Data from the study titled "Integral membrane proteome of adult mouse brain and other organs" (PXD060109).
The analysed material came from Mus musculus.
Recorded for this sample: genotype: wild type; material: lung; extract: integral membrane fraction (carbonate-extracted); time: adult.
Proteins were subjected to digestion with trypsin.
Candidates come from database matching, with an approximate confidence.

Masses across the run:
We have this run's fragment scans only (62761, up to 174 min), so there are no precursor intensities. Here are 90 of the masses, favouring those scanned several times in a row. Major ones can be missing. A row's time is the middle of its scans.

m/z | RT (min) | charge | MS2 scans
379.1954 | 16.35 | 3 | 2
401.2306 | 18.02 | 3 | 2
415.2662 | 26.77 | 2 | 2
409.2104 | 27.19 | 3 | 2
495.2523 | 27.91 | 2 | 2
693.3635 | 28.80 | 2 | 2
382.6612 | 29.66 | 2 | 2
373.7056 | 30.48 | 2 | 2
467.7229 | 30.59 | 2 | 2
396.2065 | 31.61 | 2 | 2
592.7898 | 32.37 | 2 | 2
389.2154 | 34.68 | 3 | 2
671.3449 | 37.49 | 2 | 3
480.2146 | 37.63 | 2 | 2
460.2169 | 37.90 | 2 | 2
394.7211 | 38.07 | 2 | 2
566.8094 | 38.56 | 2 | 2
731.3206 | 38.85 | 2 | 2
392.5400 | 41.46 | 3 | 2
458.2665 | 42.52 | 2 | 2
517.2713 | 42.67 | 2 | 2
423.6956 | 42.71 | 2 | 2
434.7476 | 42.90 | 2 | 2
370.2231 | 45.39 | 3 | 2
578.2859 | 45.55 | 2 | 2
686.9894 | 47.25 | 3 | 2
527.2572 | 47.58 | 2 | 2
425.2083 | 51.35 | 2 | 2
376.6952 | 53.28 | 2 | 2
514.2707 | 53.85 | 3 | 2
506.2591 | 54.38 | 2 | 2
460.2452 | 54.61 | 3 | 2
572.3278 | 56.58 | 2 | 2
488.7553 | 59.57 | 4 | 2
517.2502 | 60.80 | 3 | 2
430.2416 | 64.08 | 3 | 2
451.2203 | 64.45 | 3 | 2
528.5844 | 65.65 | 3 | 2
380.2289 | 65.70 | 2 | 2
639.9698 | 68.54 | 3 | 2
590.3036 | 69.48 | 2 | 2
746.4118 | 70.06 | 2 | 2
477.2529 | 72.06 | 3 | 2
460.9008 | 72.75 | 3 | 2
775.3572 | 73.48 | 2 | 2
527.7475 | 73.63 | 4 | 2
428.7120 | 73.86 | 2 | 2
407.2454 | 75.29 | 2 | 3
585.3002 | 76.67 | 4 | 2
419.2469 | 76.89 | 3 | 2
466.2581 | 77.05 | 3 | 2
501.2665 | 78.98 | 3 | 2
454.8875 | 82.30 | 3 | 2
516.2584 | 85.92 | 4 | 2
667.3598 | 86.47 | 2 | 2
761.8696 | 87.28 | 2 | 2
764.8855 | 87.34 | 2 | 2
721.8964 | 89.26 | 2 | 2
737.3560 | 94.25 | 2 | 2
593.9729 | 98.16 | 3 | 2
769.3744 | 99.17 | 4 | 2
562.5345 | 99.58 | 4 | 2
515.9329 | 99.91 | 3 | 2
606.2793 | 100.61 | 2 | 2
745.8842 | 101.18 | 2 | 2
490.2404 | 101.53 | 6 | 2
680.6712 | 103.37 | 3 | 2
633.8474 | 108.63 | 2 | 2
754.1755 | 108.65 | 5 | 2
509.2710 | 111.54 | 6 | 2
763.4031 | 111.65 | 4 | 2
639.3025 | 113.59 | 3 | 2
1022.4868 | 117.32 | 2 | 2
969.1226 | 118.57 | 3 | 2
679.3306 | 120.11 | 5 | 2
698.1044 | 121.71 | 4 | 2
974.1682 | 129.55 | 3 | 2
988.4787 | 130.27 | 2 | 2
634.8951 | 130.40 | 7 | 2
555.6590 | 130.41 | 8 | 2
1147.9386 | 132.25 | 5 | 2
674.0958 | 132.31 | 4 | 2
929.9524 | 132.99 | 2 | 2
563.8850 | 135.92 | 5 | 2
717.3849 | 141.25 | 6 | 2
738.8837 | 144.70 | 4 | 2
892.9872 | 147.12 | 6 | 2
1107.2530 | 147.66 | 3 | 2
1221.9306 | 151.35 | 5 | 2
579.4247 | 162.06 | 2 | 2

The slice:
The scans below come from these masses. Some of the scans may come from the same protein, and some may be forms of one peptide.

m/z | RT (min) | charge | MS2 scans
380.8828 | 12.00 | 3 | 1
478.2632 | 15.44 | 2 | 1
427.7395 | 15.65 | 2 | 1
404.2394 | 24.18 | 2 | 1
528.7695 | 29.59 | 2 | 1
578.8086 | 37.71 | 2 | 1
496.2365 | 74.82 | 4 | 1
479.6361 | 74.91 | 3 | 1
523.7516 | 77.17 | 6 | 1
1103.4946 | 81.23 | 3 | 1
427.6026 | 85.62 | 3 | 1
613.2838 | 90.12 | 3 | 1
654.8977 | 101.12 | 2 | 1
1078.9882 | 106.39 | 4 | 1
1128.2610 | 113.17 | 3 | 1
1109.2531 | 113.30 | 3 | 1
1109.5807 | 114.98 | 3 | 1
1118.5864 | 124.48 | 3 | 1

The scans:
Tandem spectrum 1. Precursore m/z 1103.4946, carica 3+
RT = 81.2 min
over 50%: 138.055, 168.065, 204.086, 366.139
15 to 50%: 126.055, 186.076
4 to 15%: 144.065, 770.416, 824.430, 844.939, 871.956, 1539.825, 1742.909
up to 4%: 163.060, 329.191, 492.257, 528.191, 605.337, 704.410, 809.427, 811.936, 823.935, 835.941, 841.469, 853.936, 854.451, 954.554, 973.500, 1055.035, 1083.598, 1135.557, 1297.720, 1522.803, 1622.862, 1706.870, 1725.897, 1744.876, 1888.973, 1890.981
Ions assigned: 329.191 [y3 +GPR]; 492.257 [y4 +Y]; 605.337 [y5 +L]; 704.410 [y6 +V]; 841.469 [y7 +H]; 954.554 [y8 +L]; 1083.598 [y9 +E]; 1297.720 [y11 +TL]; 138.055 [HexNAc fragment oxonium]; 144.065 [HexNAc fragment oxonium]; 168.065 [HexNAc-2H2O oxonium]; 186.076 [HexNAc-H2O oxonium]; 204.086 [HexNAc oxonium]; 366.139 [HexHexNAc oxonium]; 528.191 [Hex2HexNAc oxonium]; 770.416 [Y0++]; 871.956 [Y1++]; 973.500 [Y2++]; 1135.557 [Y4++]; 1539.825 [Y0]; 1742.909 [Y1]; 1888.973 [Y1+Fuc]
Call: N(+1768.64)QTLELHVLYGPR
Match confidence: 90%
Alternatives: none close
From: Intercellular adhesion molecule 1 (Icam1, P13597)

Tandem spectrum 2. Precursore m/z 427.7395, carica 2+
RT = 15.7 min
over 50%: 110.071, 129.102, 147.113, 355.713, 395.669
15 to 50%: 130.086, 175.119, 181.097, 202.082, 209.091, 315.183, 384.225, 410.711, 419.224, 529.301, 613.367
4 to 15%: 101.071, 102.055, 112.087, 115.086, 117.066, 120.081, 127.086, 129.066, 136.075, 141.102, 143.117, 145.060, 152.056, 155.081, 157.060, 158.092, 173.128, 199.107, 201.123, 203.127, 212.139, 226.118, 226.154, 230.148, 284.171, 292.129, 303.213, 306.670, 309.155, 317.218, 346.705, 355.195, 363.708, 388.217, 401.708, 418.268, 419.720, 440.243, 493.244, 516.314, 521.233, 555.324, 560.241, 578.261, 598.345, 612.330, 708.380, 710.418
Ions assigned: 147.113 [y1 +K]; 388.217 [y4 +GPS]; 516.314 [y5 +K]; 613.367 [y6 +P]; 710.418 [y7 +P]; 355.713 [y7++]; 384.225 [y8++ +G]; 145.060 [b2 +SG]; 129.102 [y1-H2O]; 130.086 [y1-NH3]; 346.705 [y7-H2O++]; 117.066 [a2]; 419.224 [precursor-NH3++]
Call: SGPPKGPSK
Match confidence: 99%
Alternatives: none close
From: Cysteine-rich protein 2 (Crip2, Q9DCT8)

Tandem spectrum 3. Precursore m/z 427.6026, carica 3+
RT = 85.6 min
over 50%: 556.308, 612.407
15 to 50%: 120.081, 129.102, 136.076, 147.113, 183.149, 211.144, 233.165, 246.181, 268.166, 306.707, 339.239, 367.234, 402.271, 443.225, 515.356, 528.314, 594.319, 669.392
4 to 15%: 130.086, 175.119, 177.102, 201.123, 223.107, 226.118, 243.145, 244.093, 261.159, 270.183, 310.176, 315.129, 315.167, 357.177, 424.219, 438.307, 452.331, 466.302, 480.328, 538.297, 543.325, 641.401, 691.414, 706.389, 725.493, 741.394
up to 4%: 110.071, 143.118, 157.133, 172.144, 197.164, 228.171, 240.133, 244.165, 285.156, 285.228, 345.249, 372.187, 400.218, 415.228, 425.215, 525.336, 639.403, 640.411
Ions assigned: 147.113 [y1 +K]; 246.181 [y2 +V]; 345.249 [y3 +V]; 402.271 [y4 +G]; 515.356 [y5 +I]; 612.407 [y6 +P]; 306.707 [y6++]; 725.493 [y7 +L]; 315.167 [b3 +KAD]; 372.187 [b4 +G]; 443.225 [b5 +A]; 556.308 [b6 +L]; 669.392 [b7 +L]; 129.102 [y1-H2O]; 130.086 [y1-NH3]; 228.171 [y2-H2O]; 425.215 [b5-H2O]; 538.297 [b6-H2O]; 172.144 [a2]; 415.228 [a5]; 528.314 [a6]; 641.401 [a7]; 183.149 [int LP-CO]; 211.144 [int LP]; 244.093 [int ADG]; 268.166 [int PIG]; 270.183 [int IGV]; 315.129 [int ADGA]; 357.177 [int DGAL]; 367.234 [int PIGV]; 466.302 [int PIGVV]
Call: KADGALLPIGVVK
Match confidence: 99%
Alternatives: none close
From: Intercellular adhesion molecule 1 (Icam1, P13597)

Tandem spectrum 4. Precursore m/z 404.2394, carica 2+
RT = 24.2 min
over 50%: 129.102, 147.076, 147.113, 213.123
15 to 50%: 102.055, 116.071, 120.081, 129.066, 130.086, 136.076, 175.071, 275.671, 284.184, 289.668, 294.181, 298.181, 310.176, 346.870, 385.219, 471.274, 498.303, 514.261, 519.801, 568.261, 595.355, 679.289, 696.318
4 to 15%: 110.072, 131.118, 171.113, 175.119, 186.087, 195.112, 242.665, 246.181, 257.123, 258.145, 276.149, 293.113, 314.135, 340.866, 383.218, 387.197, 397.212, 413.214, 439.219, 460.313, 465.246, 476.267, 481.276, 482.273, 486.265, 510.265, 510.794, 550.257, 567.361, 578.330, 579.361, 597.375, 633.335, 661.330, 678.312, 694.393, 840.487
Ions assigned: 116.071 [y1 +P]; 213.123 [y2 +P]; 310.176 [y3 +P]; 694.393 [y7]; 498.303 [b5]; 595.355 [b6 +P]; 298.181 [b6++]; 195.112 [y2-H2O]; 481.276 [b5-NH3]; 578.330 [b6-NH3]; 289.668 [b6-NH3++]; 567.361 [a6]; 257.123 [int GQA]; 385.219 [int KGQA]
Call: LKGQAPPP
Match confidence: 98%
Alternatives: none close
From: Intercellular adhesion molecule 1 (Icam1, P13597)

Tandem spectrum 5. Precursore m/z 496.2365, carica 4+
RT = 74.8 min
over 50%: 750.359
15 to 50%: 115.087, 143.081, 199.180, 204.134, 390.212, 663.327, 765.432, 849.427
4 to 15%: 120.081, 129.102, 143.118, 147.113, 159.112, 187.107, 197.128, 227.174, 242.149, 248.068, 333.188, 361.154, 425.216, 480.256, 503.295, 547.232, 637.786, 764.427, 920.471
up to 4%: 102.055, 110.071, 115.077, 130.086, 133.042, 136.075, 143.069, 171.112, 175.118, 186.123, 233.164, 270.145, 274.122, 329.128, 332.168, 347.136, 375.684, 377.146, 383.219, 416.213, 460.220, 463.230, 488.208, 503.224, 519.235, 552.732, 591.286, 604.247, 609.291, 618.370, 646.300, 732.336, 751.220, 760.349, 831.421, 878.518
Ions assigned: 175.118 [y1 +R]; 333.188 [y3 +GT]; 480.256 [y4 +F]; 609.291 [y5 +E]; 552.732 [b9++]; 637.786 [b11++ +IG]; 463.230 [y4-NH3]; 591.286 [y5-H2O]; 102.055 [immonium E]; 110.071 [immonium H]; 120.081 [immonium F]; 133.042 [immonium C(cam)]
Call: KFM(+15.99)ADC(+57.02)PHTIGVEFGTR
Match confidence: 90%
Alternatives: none close
From: Ras-related protein Rab-14 (Rab14, Q91V41)

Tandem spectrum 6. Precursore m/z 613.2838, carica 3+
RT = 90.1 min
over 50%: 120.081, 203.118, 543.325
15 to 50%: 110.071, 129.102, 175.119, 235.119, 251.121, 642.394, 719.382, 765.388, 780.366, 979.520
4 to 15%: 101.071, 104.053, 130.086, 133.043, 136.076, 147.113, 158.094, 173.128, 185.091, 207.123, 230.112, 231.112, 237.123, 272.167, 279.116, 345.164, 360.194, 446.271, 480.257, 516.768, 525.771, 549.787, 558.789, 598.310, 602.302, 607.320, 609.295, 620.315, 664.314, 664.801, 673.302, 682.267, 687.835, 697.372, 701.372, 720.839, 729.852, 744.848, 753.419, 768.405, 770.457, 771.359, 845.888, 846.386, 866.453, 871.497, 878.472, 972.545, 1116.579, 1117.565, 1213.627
Relative to scan 5, the neutral mass is about 144.09 Da lighter. Shared peaks include that scan's y1, y4 and y5.
Ions assigned: 175.119 [y1 +R]; 480.257 [y4 +FGT]; 609.295 [y5 +E]; 765.388 [y7 +GV]; 878.472 [y8 +I]; 979.520 [y9 +T]; 1116.579 [y10 +H]; 558.789 [y10++]; 1213.627 [y11 +P]; 607.320 [y11++]; 744.848 [y13++ +DC(+57.02)]; 780.366 [y14++ +A]; 845.888 [y15++ +M]; 279.116 [b2 +FM]; 158.094 [y1-NH3]; 549.787 [y10-H2O++]; 598.310 [y11-H2O++]; 771.359 [y14-H2O++]; 251.121 [a2]; 104.053 [immonium M]; 110.071 [immonium H]; 120.081 [immonium F]; 133.043 [immonium C(cam)]; 846.386 [y15++ 13C]
Call: FMADC(+57.02)PHTIGVEFGTR
Match confidence: 99%
Alternatives: none close
From: Ras-related protein Rab-14 (Rab14, Q91V41)
Looks chimeric with: HPQGTVVFTTQVPTLGR (3+, m/z 613.34): 235.119 [b2]; 446.271 [y4]; 543.325 [y5]; 620.315 [b6]; 642.394 [y6]; 719.382 [b7]; 866.453 [b8]; 871.497 [y8]; 972.545 [y9]

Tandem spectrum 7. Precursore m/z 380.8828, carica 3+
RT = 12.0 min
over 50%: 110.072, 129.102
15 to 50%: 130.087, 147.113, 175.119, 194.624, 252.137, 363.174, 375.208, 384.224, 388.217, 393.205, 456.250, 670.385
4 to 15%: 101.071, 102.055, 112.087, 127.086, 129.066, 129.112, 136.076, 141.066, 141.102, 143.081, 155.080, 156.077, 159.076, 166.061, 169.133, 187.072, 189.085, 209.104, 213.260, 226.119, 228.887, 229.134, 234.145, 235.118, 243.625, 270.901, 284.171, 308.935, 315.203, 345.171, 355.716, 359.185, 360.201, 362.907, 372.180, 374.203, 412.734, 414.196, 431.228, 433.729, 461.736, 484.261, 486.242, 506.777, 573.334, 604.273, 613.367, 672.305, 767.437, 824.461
Ions assigned: 147.113 [y1 +K]; 234.145 [y2 +S]; 388.217 [y4 +GP]; 573.334 [y5 +K(+57.02)]; 670.385 [y6 +P]; 767.437 [y7 +P]; 384.224 [y7++]; 824.461 [y8 +G]; 412.734 [y8++]; 456.250 [y9++ +S]; 506.777 [y10++ +T]; 374.203 [b4]; 129.102 [y1-H2O]; 130.087 [y1-NH3]; 375.208 [precursor-NH3+++]
Call: KTSGPPK(+57.02)GPSK
Match confidence: 75%
Alternatives: none close
From: Cysteine-rich protein 2 (Crip2, Q9DCT8), if the peptide is right

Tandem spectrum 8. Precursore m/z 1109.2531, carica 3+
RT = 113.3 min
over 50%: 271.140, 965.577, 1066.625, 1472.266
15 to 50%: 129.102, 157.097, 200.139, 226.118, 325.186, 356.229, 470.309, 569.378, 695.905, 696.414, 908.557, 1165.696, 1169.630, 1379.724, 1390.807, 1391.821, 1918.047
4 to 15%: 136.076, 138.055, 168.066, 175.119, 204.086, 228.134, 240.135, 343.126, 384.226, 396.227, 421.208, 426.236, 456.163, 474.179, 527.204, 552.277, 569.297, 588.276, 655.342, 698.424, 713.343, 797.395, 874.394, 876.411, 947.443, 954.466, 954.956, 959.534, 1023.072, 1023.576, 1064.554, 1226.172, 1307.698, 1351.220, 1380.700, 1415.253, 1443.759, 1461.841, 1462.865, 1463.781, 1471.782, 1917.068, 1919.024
Ions assigned: 175.119 [y1 +R]; 470.309 [y4 +PVV]; 569.378 [y5 +V]; 698.424 [y6 +E]; 908.557 [y8 +PI]; 965.577 [y9 +G]; 1066.625 [y10 +T]; 1165.696 [y11 +V]; 1390.807 [y13 +PQ]; 695.905 [y13++]; 1461.841 [y14 +A]; 1023.072 [y19++]; 157.097 [b2 +GV]; 271.140 [b3 +N]; 384.226 [b4 +I]; 356.229 [y3-NH3]; 552.277 [b7-NH3]; 129.102 [a2]; 200.139 [int NI-CO]; 226.118 [int PQ]; 228.134 [int NI]; 325.186 [int PQV]; 396.227 [int APQV]; 421.208 [int YEK]; 426.236 [int PQVT]; 136.076 [immonium Y]; 1023.576 [y19++ 13C]; 1391.821 [y13 13C]
Call: GVNIGGAGSYIYEKPQTEAPQVTGPIEVPVVR
Match confidence: 99%
Alternatives: none close
From: Cysteine-rich protein 2 (Crip2, Q9DCT8)

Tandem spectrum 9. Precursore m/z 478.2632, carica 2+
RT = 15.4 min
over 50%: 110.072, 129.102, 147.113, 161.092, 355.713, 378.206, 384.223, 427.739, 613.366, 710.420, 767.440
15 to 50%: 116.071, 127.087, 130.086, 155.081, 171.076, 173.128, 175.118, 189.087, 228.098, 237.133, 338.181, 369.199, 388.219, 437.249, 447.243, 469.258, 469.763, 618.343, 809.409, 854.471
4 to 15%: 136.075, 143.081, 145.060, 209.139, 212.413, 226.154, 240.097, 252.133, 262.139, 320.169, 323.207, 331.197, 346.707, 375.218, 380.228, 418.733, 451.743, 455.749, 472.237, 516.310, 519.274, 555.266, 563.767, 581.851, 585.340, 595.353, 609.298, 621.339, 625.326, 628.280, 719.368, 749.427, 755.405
Compared with scan 2, the neutral mass is about 101.05 Da heavier. Recurring here: scan 2's y1, y4, y5, y6, y7, y7++ and y8++.
Ions assigned: 147.113 [y1 +K]; 331.197 [y3 +PS]; 388.219 [y4 +G]; 516.310 [y5 +K]; 613.366 [y6 +P]; 710.420 [y7 +P]; 355.713 [y7++]; 767.440 [y8 +G]; 384.223 [y8++]; 854.471 [y9 +S]; 427.739 [y9++]; 189.087 [b2 +TS]; 625.326 [b7]; 809.409 [b9 +PS]; 129.102 [y1-H2O]; 130.086 [y1-NH3]; 595.353 [y6-H2O]; 346.707 [y7-H2O++]; 749.427 [y8-H2O]; 375.218 [y8-H2O++]; 418.733 [y9-H2O++]; 171.076 [b2-H2O]; 228.098 [b3-H2O]; 161.092 [a2]; 469.258 [precursor-H2O++]; 127.087 [int GP-CO]; 145.060 [int SG]; 155.081 [int GP]; 226.154 [int PK]; 252.133 [int GPP]; 323.207 [int PPK]; 380.228 [int GPPK]
Call: TSGPPKGPSK
Match confidence: 99%
Alternatives: none close
From: Cysteine-rich protein 2 (Crip2, Q9DCT8)

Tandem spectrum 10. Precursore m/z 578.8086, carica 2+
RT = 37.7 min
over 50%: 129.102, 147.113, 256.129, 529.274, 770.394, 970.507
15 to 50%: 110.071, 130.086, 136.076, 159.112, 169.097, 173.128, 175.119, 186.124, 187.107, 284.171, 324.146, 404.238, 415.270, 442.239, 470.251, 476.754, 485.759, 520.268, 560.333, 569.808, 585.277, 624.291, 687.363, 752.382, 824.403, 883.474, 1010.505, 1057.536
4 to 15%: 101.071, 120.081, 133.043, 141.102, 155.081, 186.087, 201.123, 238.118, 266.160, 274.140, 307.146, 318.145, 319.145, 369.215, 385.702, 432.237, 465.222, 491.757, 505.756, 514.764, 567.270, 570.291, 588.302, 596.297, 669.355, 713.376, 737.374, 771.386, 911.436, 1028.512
Ions assigned: 147.113 [y1 +K]; 284.171 [y2 +H]; 470.251 [y3 +W]; 585.277 [y4 +D]; 713.376 [y5 +K]; 770.394 [y6 +G]; 385.702 [y6++]; 883.474 [y7 +L]; 442.239 [y7++]; 970.507 [y8 +S]; 485.759 [y8++]; 1057.536 [y9 +S]; 529.274 [y9++]; 187.107 [b2 +VS]; 274.140 [b3 +S]; 687.363 [b7]; 1010.505 [b9 +WH]; 505.756 [b9++]; 129.102 [y1-H2O]; 130.086 [y1-NH3]; 266.160 [y2-H2O]; 567.270 [y4-H2O]; 752.382 [y6-H2O]; 476.754 [y8-H2O++]; 520.268 [y9-H2O++]; 169.097 [b2-H2O]; 256.129 [b3-H2O]; 369.215 [b4-H2O]; 669.355 [b7-H2O]; 159.112 [a2]; 569.808 [precursor-H2O++]; 570.291 [precursor-NH3++]; 173.128 [int SL-CO]; 186.124 [int GK]; 201.123 [int SL]; 324.146 [int WH]; 110.071 [immonium H]
Call: VSSLGKDWHK
Match confidence: 99%
Alternatives: none close
From: Cysteine-rich protein 2 (Crip2, Q9DCT8)

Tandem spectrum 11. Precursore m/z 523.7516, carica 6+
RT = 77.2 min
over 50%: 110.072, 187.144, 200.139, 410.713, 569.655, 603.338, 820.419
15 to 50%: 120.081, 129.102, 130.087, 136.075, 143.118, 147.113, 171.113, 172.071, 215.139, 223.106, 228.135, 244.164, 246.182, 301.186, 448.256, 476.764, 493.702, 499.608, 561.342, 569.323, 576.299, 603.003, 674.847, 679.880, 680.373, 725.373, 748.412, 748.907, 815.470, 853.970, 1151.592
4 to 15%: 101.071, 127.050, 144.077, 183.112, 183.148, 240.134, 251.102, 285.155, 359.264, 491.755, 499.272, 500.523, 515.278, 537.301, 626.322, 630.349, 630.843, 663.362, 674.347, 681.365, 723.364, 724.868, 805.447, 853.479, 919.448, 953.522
Ions assigned: 147.113 [y1 +K]; 244.164 [y2 +P]; 301.186 [y3 +G]; 448.256 [y4 +F]; 561.342 [y5 +L]; 1151.592 [y10]; 576.299 [y10++]; 215.139 [b2 +TL]; 129.102 [y1-H2O]; 130.087 [y1-NH3]; 187.144 [a2]; 101.071 [immonium Q]; 110.072 [immonium H]; 120.081 [immonium F]; 136.075 [immonium Y]
Call: TLTPGGHAEHDGQPYC(+57.02)HKPC(+57.02)YGILFGPK
Match confidence: 90%
Alternatives: none close
From: Cysteine-rich protein 2 (Crip2, Q9DCT8)

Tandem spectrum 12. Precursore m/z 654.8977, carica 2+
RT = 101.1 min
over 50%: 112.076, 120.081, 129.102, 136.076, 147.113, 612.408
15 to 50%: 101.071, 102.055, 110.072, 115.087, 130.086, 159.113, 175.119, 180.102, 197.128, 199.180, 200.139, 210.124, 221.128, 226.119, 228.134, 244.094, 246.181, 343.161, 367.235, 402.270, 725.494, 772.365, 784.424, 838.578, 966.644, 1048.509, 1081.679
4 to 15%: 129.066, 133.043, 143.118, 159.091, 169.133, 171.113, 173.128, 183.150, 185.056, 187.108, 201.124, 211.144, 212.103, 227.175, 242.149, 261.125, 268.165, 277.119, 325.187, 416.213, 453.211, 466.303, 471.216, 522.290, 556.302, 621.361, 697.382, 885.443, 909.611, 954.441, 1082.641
Relative to scan 3, the neutral mass is about 27.99 Da heavier. Shared peaks include scan 3's y1, y2, y4, y6 and y7. Moved by the same mass: that scan's b3 to 343.161, b5 to 471.216, b7 to 697.382.
Ions assigned: 147.113 [y1 +K]; 246.181 [y2 +V]; 402.270 [y4 +GV]; 612.408 [y6 +PI]; 725.494 [y7 +L]; 838.578 [y8 +L]; 909.611 [y9 +A]; 966.644 [y10 +G]; 228.134 [b2 +K(+27.99)A]; 343.161 [b3 +D]; 471.216 [b5 +GA]; 697.382 [b7 +LL]; 130.086 [y1-NH3]; 210.124 [b2-H2O]; 453.211 [b5-H2O]; 129.102 [a1]; 200.139 [a2]; 101.071 [int GA-CO]; 129.066 [int GA]; 143.118 [int IG-CO]; 171.113 [int IG]; 183.150 [int LP-CO]; 199.180 [int LL-CO]; 211.144 [int LP]; 227.175 [int LL]; 242.149 [int GAL]; 244.094 [int ADG]; 268.165 [int PIG]; 367.235 [int PIGV]; 466.303 [int PIGVV]
Call: K(+27.99)ADGALLPIGVVK
Match confidence: 80%
Alternatives: (+27.99)-KADGALLPIGVVK (5%)
From: Intercellular adhesion molecule 1 (Icam1, P13597)

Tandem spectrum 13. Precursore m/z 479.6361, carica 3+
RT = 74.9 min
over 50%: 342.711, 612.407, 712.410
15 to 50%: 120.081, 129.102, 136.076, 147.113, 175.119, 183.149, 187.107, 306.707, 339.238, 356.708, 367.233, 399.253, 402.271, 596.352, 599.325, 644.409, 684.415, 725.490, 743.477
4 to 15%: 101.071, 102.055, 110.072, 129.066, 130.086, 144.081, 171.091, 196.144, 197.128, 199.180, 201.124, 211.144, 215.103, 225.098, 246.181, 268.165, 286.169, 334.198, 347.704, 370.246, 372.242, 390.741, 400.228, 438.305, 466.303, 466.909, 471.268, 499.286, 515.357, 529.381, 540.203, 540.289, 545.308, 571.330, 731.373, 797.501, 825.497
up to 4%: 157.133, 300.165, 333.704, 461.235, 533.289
Compared with scan 3, the neutral mass is about 156.10 Da heavier. Shared peaks include that scan's y1, y2, y4, y5, y6, y6++ and y7. Moved by the same mass: scan 3's b3 to 471.268 (b4 here), b5 to 599.325 (b6 here), b6 to 712.410 (b7 here), b7 to 825.497 (b8 here).
Ions assigned: 147.113 [y1 +K]; 246.181 [y2 +V]; 402.271 [y4 +GV]; 515.357 [y5 +I]; 612.407 [y6 +P]; 306.707 [y6++]; 725.490 [y7 +L]; 471.268 [b4]; 599.325 [b6 +GA]; 300.165 [b6++]; 712.410 [b7 +L]; 356.708 [b7++]; 825.497 [b8 +L]; 129.102 [y1-H2O]; 130.086 [y1-NH3]; 347.704 [b7-H2O++]; 571.330 [a6]; 684.415 [a7]; 797.501 [a8]; 268.165 [int PIG]; 367.233 [int PIGV]; 466.303 [int PIGVV]
Call: RKADGALLPIGVVK
Match confidence: 99%
Alternatives: none close
From: Intercellular adhesion molecule 1 (Icam1, P13597)

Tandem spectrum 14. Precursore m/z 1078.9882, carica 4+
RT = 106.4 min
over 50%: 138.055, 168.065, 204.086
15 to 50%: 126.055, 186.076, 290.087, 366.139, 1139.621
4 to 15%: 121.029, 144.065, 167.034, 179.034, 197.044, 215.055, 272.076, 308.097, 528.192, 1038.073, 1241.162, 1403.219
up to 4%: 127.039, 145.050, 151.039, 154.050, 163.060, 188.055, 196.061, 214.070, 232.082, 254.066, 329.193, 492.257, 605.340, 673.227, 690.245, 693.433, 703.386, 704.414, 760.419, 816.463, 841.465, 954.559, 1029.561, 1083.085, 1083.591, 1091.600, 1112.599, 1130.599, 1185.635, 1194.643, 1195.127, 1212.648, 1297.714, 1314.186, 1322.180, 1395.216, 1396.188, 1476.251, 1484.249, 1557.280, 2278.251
Ions assigned: 329.193 [y3 +GPR]; 492.257 [y4 +Y]; 605.340 [y5 +L]; 704.414 [y6 +V]; 841.465 [y7 +H]; 954.559 [y8 +L]; 1083.591 [y9 +E]; 1297.714 [y11 +TL]; 760.419 [b6-H2O]; 138.055 [HexNAc fragment oxonium]; 144.065 [HexNAc fragment oxonium]; 168.065 [HexNAc-2H2O oxonium]; 186.076 [HexNAc-H2O oxonium]; 204.086 [HexNAc oxonium]; 290.087 [NeuGc-H2O oxonium]; 308.097 [NeuGc oxonium]; 366.139 [HexHexNAc oxonium]; 528.192 [Hex2HexNAc oxonium]; 1038.073 [Y0++]; 1139.621 [Y1++]; 1212.648 [Y1+Fuc++]; 1241.162 [Y2++]; 1314.186 [Y2+Fuc++]; 1322.180 [Y3++]; 1403.219 [Y4++]; 1484.249 [Y5++]; 2278.251 [Y1]
Call: FLFKN(+2237.78)QTLELHVLYGPR
Match confidence: 90%
Alternatives: none close
From: Intercellular adhesion molecule 1 (Icam1, P13597)

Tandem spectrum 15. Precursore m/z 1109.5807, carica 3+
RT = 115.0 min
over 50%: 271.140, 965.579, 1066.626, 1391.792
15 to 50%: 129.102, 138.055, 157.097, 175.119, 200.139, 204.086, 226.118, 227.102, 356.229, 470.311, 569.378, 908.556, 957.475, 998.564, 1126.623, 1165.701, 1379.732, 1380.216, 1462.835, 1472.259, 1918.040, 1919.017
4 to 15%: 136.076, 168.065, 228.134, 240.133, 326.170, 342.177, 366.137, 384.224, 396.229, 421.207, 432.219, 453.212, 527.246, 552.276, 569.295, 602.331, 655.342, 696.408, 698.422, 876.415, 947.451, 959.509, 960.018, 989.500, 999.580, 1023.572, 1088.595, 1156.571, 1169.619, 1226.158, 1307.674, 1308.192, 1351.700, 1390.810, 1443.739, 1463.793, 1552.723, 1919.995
Compared with scan 8, the neutral mass is about 0.98 Da heavier. The peaks in common include that scan's y1, y4, y5, y6, y8, y9, y10 and y11. Moved by the same mass, divided by the ion's charge: scan 8's y13 to 1391.792, y13++ to 696.408, y14 to 1462.835, y19++ to 1023.572.
Ions assigned: 175.119 [y1 +R]; 470.311 [y4 +PVV]; 569.378 [y5 +V]; 698.422 [y6 +E]; 908.556 [y8 +PI]; 965.579 [y9 +G]; 1066.626 [y10 +T]; 1165.701 [y11 +V]; 1391.792 [y13 +PQ(+0.98)]; 696.408 [y13++]; 1462.835 [y14 +A]; 1918.040 [y18]; 959.509 [y18++]; 1023.572 [y19++ +K]; 1169.619 [y21++ +YE]; 1226.158 [y22++ +I]; 1307.674 [y23++ +Y]; 1379.732 [y25++ +GS]; 1443.739 [y27++ +GA]; 1472.259 [y28++ +G]; 157.097 [b2 +GV]; 271.140 [b3 +N]; 384.224 [b4 +I]; 569.295 [b7 +GGA]; 876.415 [b10 +GSY]; 989.500 [b11 +I]; 356.229 [y3-NH3]; 552.276 [b7-NH3]; 129.102 [a2]; 200.139 [int NI-CO]; 226.118 [int PQ]; 227.102 [int PQ(+0.98)]; 228.134 [int NI]; 326.170 [int PQ(+0.98)V]; 342.177 [int NIGG]; 421.207 [int YEK]; 527.246 [int SYIY]; 136.076 [immonium Y]; 960.018 [y18++ 13C]
Call: GVNIGGAGSYIYEKPQTEAPQ(+0.98)VTGPIEVPVVR
Match confidence: 95%
Alternatives: none close
From: Cysteine-rich protein 2 (Crip2, Q9DCT8)

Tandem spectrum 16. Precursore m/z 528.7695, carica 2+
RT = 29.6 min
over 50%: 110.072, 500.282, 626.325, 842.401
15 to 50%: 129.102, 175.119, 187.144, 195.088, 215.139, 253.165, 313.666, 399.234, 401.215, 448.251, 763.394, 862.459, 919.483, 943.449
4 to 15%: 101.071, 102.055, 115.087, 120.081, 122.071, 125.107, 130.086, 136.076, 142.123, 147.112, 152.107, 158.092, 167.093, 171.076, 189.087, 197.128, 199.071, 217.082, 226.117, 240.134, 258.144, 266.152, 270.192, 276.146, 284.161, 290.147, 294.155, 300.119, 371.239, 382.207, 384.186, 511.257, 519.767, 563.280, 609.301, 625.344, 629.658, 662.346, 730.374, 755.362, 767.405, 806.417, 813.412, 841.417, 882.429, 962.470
Ions assigned: 175.119 [y1 +R]; 401.215 [y3 +PQ(+0.98)]; 626.325 [y5 +PQ]; 313.666 [y5++]; 755.362 [y6 +E]; 842.401 [y7 +S]; 943.449 [y8 +T]; 215.139 [b2 +LT]; 158.092 [y1-NH3]; 384.186 [y3-NH3]; 609.301 [y5-NH3]; 197.128 [b2-H2O]; 284.161 [b3-H2O]; 187.144 [a2]; 519.767 [precursor-H2O++]; 101.071 [immonium Q]; 102.055 [immonium E]
Call: LTSEPQPQ(+0.98)R
Match confidence: 98%
Alternatives: none close
From: Ras-related protein Rab-14 (Rab14, Q91V41)

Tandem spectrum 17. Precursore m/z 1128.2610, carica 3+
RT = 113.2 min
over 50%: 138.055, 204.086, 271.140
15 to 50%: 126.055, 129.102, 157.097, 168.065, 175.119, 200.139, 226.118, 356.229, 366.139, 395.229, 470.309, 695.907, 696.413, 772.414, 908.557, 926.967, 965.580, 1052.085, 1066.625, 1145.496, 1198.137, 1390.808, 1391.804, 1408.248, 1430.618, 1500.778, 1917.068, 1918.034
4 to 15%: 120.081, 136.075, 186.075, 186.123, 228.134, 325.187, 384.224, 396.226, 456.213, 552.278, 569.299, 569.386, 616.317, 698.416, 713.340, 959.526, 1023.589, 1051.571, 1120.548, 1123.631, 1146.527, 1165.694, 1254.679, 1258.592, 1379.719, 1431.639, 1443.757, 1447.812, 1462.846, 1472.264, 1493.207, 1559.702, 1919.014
Ions assigned: no ion series assigned
Call: no reliable match

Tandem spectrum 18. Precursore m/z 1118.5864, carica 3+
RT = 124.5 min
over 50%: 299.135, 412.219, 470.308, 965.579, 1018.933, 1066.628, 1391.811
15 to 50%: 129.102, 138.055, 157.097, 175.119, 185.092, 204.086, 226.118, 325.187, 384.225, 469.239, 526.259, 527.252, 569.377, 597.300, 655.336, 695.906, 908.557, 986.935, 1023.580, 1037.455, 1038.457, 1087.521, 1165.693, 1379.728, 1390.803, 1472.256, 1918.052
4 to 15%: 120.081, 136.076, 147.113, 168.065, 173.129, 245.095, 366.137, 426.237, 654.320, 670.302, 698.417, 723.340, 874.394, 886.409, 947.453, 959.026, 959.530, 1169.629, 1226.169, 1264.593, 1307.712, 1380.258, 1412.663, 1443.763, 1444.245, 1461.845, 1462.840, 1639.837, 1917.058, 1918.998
Against scan 8, the neutral mass is about 28.00 Da heavier. Recurring here: that scan's y6, y8, y9, y10, y11, y13, y13++ and y14. Moved by the same mass: scan 8's b2 to 185.092, b3 to 299.135, b4 to 412.219.
Ions assigned: 175.119 [y1 +R]; 470.308 [y4 +PVV]; 569.377 [y5 +V]; 698.417 [y6 +E]; 908.557 [y8 +PI]; 965.579 [y9 +G]; 1066.628 [y10 +T]; 1165.693 [y11 +V]; 1390.803 [y13 +PQ]; 695.906 [y13++]; 1461.845 [y14 +A]; 1917.058 [y18]; 959.026 [y18++]; 185.092 [b2 +(+27.99)-GV]; 299.135 [b3 +N]; 412.219 [b4 +I]; 469.239 [b5 +G]; 526.259 [b6 +G]; 597.300 [b7 +A]; 654.320 [b8 +G]; 723.340 [b9-H2O]; 886.409 [b10-H2O]; 157.097 [a2]; 384.225 [a4]; 226.118 [int PQ]; 325.187 [int PQV]; 426.237 [int PQVT]; 527.252 [int SYIY]; 136.076 [immonium Y]; 959.530 [y18++ 13C]; 1391.811 [y13 13C]; 1462.840 [y14 13C]; 1918.052 [y18 13C]
Call: (+27.99)-GVNIGGAGSYIYEKPQTEAPQVTGPIEVPVVR
Match confidence: 90%
Alternatives: none close
From: Cysteine-rich protein 2 (Crip2, Q9DCT8)

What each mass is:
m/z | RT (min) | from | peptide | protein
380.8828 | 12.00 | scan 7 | KTSGPPK(+57.02)GPSK (uncertain) | Crip2, if the peptide is right
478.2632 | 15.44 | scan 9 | TSGPPKGPSK | Crip2
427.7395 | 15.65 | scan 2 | SGPPKGPSK | Crip2
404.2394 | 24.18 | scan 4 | LKGQAPPP | Icam1
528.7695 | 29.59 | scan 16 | LTSEPQPQ(+0.98)R | Rab14
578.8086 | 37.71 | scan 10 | VSSLGKDWHK | Crip2
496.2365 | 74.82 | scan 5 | KFM(+15.99)ADC(+57.02)PHTIGVEFGTR | Rab14
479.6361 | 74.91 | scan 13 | RKADGALLPIGVVK | Icam1
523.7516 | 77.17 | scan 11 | TLTPGGHAEHDGQPYC(+57.02)HKPC(+57.02)YGILFGPK | Crip2
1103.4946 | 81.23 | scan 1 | N(+1768.64)QTLELHVLYGPR | Icam1
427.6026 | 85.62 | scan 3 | KADGALLPIGVVK | Icam1
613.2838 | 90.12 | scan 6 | FMADC(+57.02)PHTIGVEFGTR | Rab14
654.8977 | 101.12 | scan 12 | K(+27.99)ADGALLPIGVVK (site uncertain) | Icam1
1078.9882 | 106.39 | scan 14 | FLFKN(+2237.78)QTLELHVLYGPR | Icam1
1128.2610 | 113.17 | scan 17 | unknown | -
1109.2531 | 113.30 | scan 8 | GVNIGGAGSYIYEKPQTEAPQVTGPIEVPVVR | Crip2
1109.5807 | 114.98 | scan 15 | GVNIGGAGSYIYEKPQTEAPQ(+0.98)VTGPIEVPVVR | Crip2
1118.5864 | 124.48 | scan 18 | (+27.99)-GVNIGGAGSYIYEKPQTEAPQVTGPIEVPVVR | Crip2

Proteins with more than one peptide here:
- Scans 1, 3, 4, 12, 13 and 14: 5 peptides of Intercellular adhesion molecule 1 (Icam1, P13597). These scans cover residues 384-400, 436-449 and 530-537 of its 537 residues.
- Scans 2, 8, 9, 10, 11, 15 and 18: 5 peptides of Cysteine-rich protein 2 (Crip2, Q9DCT8). These scans cover residues 18-27, 66-97, 103-112 and 159-186 of its 208 residues. Scan 7 may belong here too.
- Scans 5, 6 and 16: 3 peptides of Ras-related protein Rab-14 (Rab14, Q91V41). These scans cover residues 35-51 and 202-210 of its 215 residues.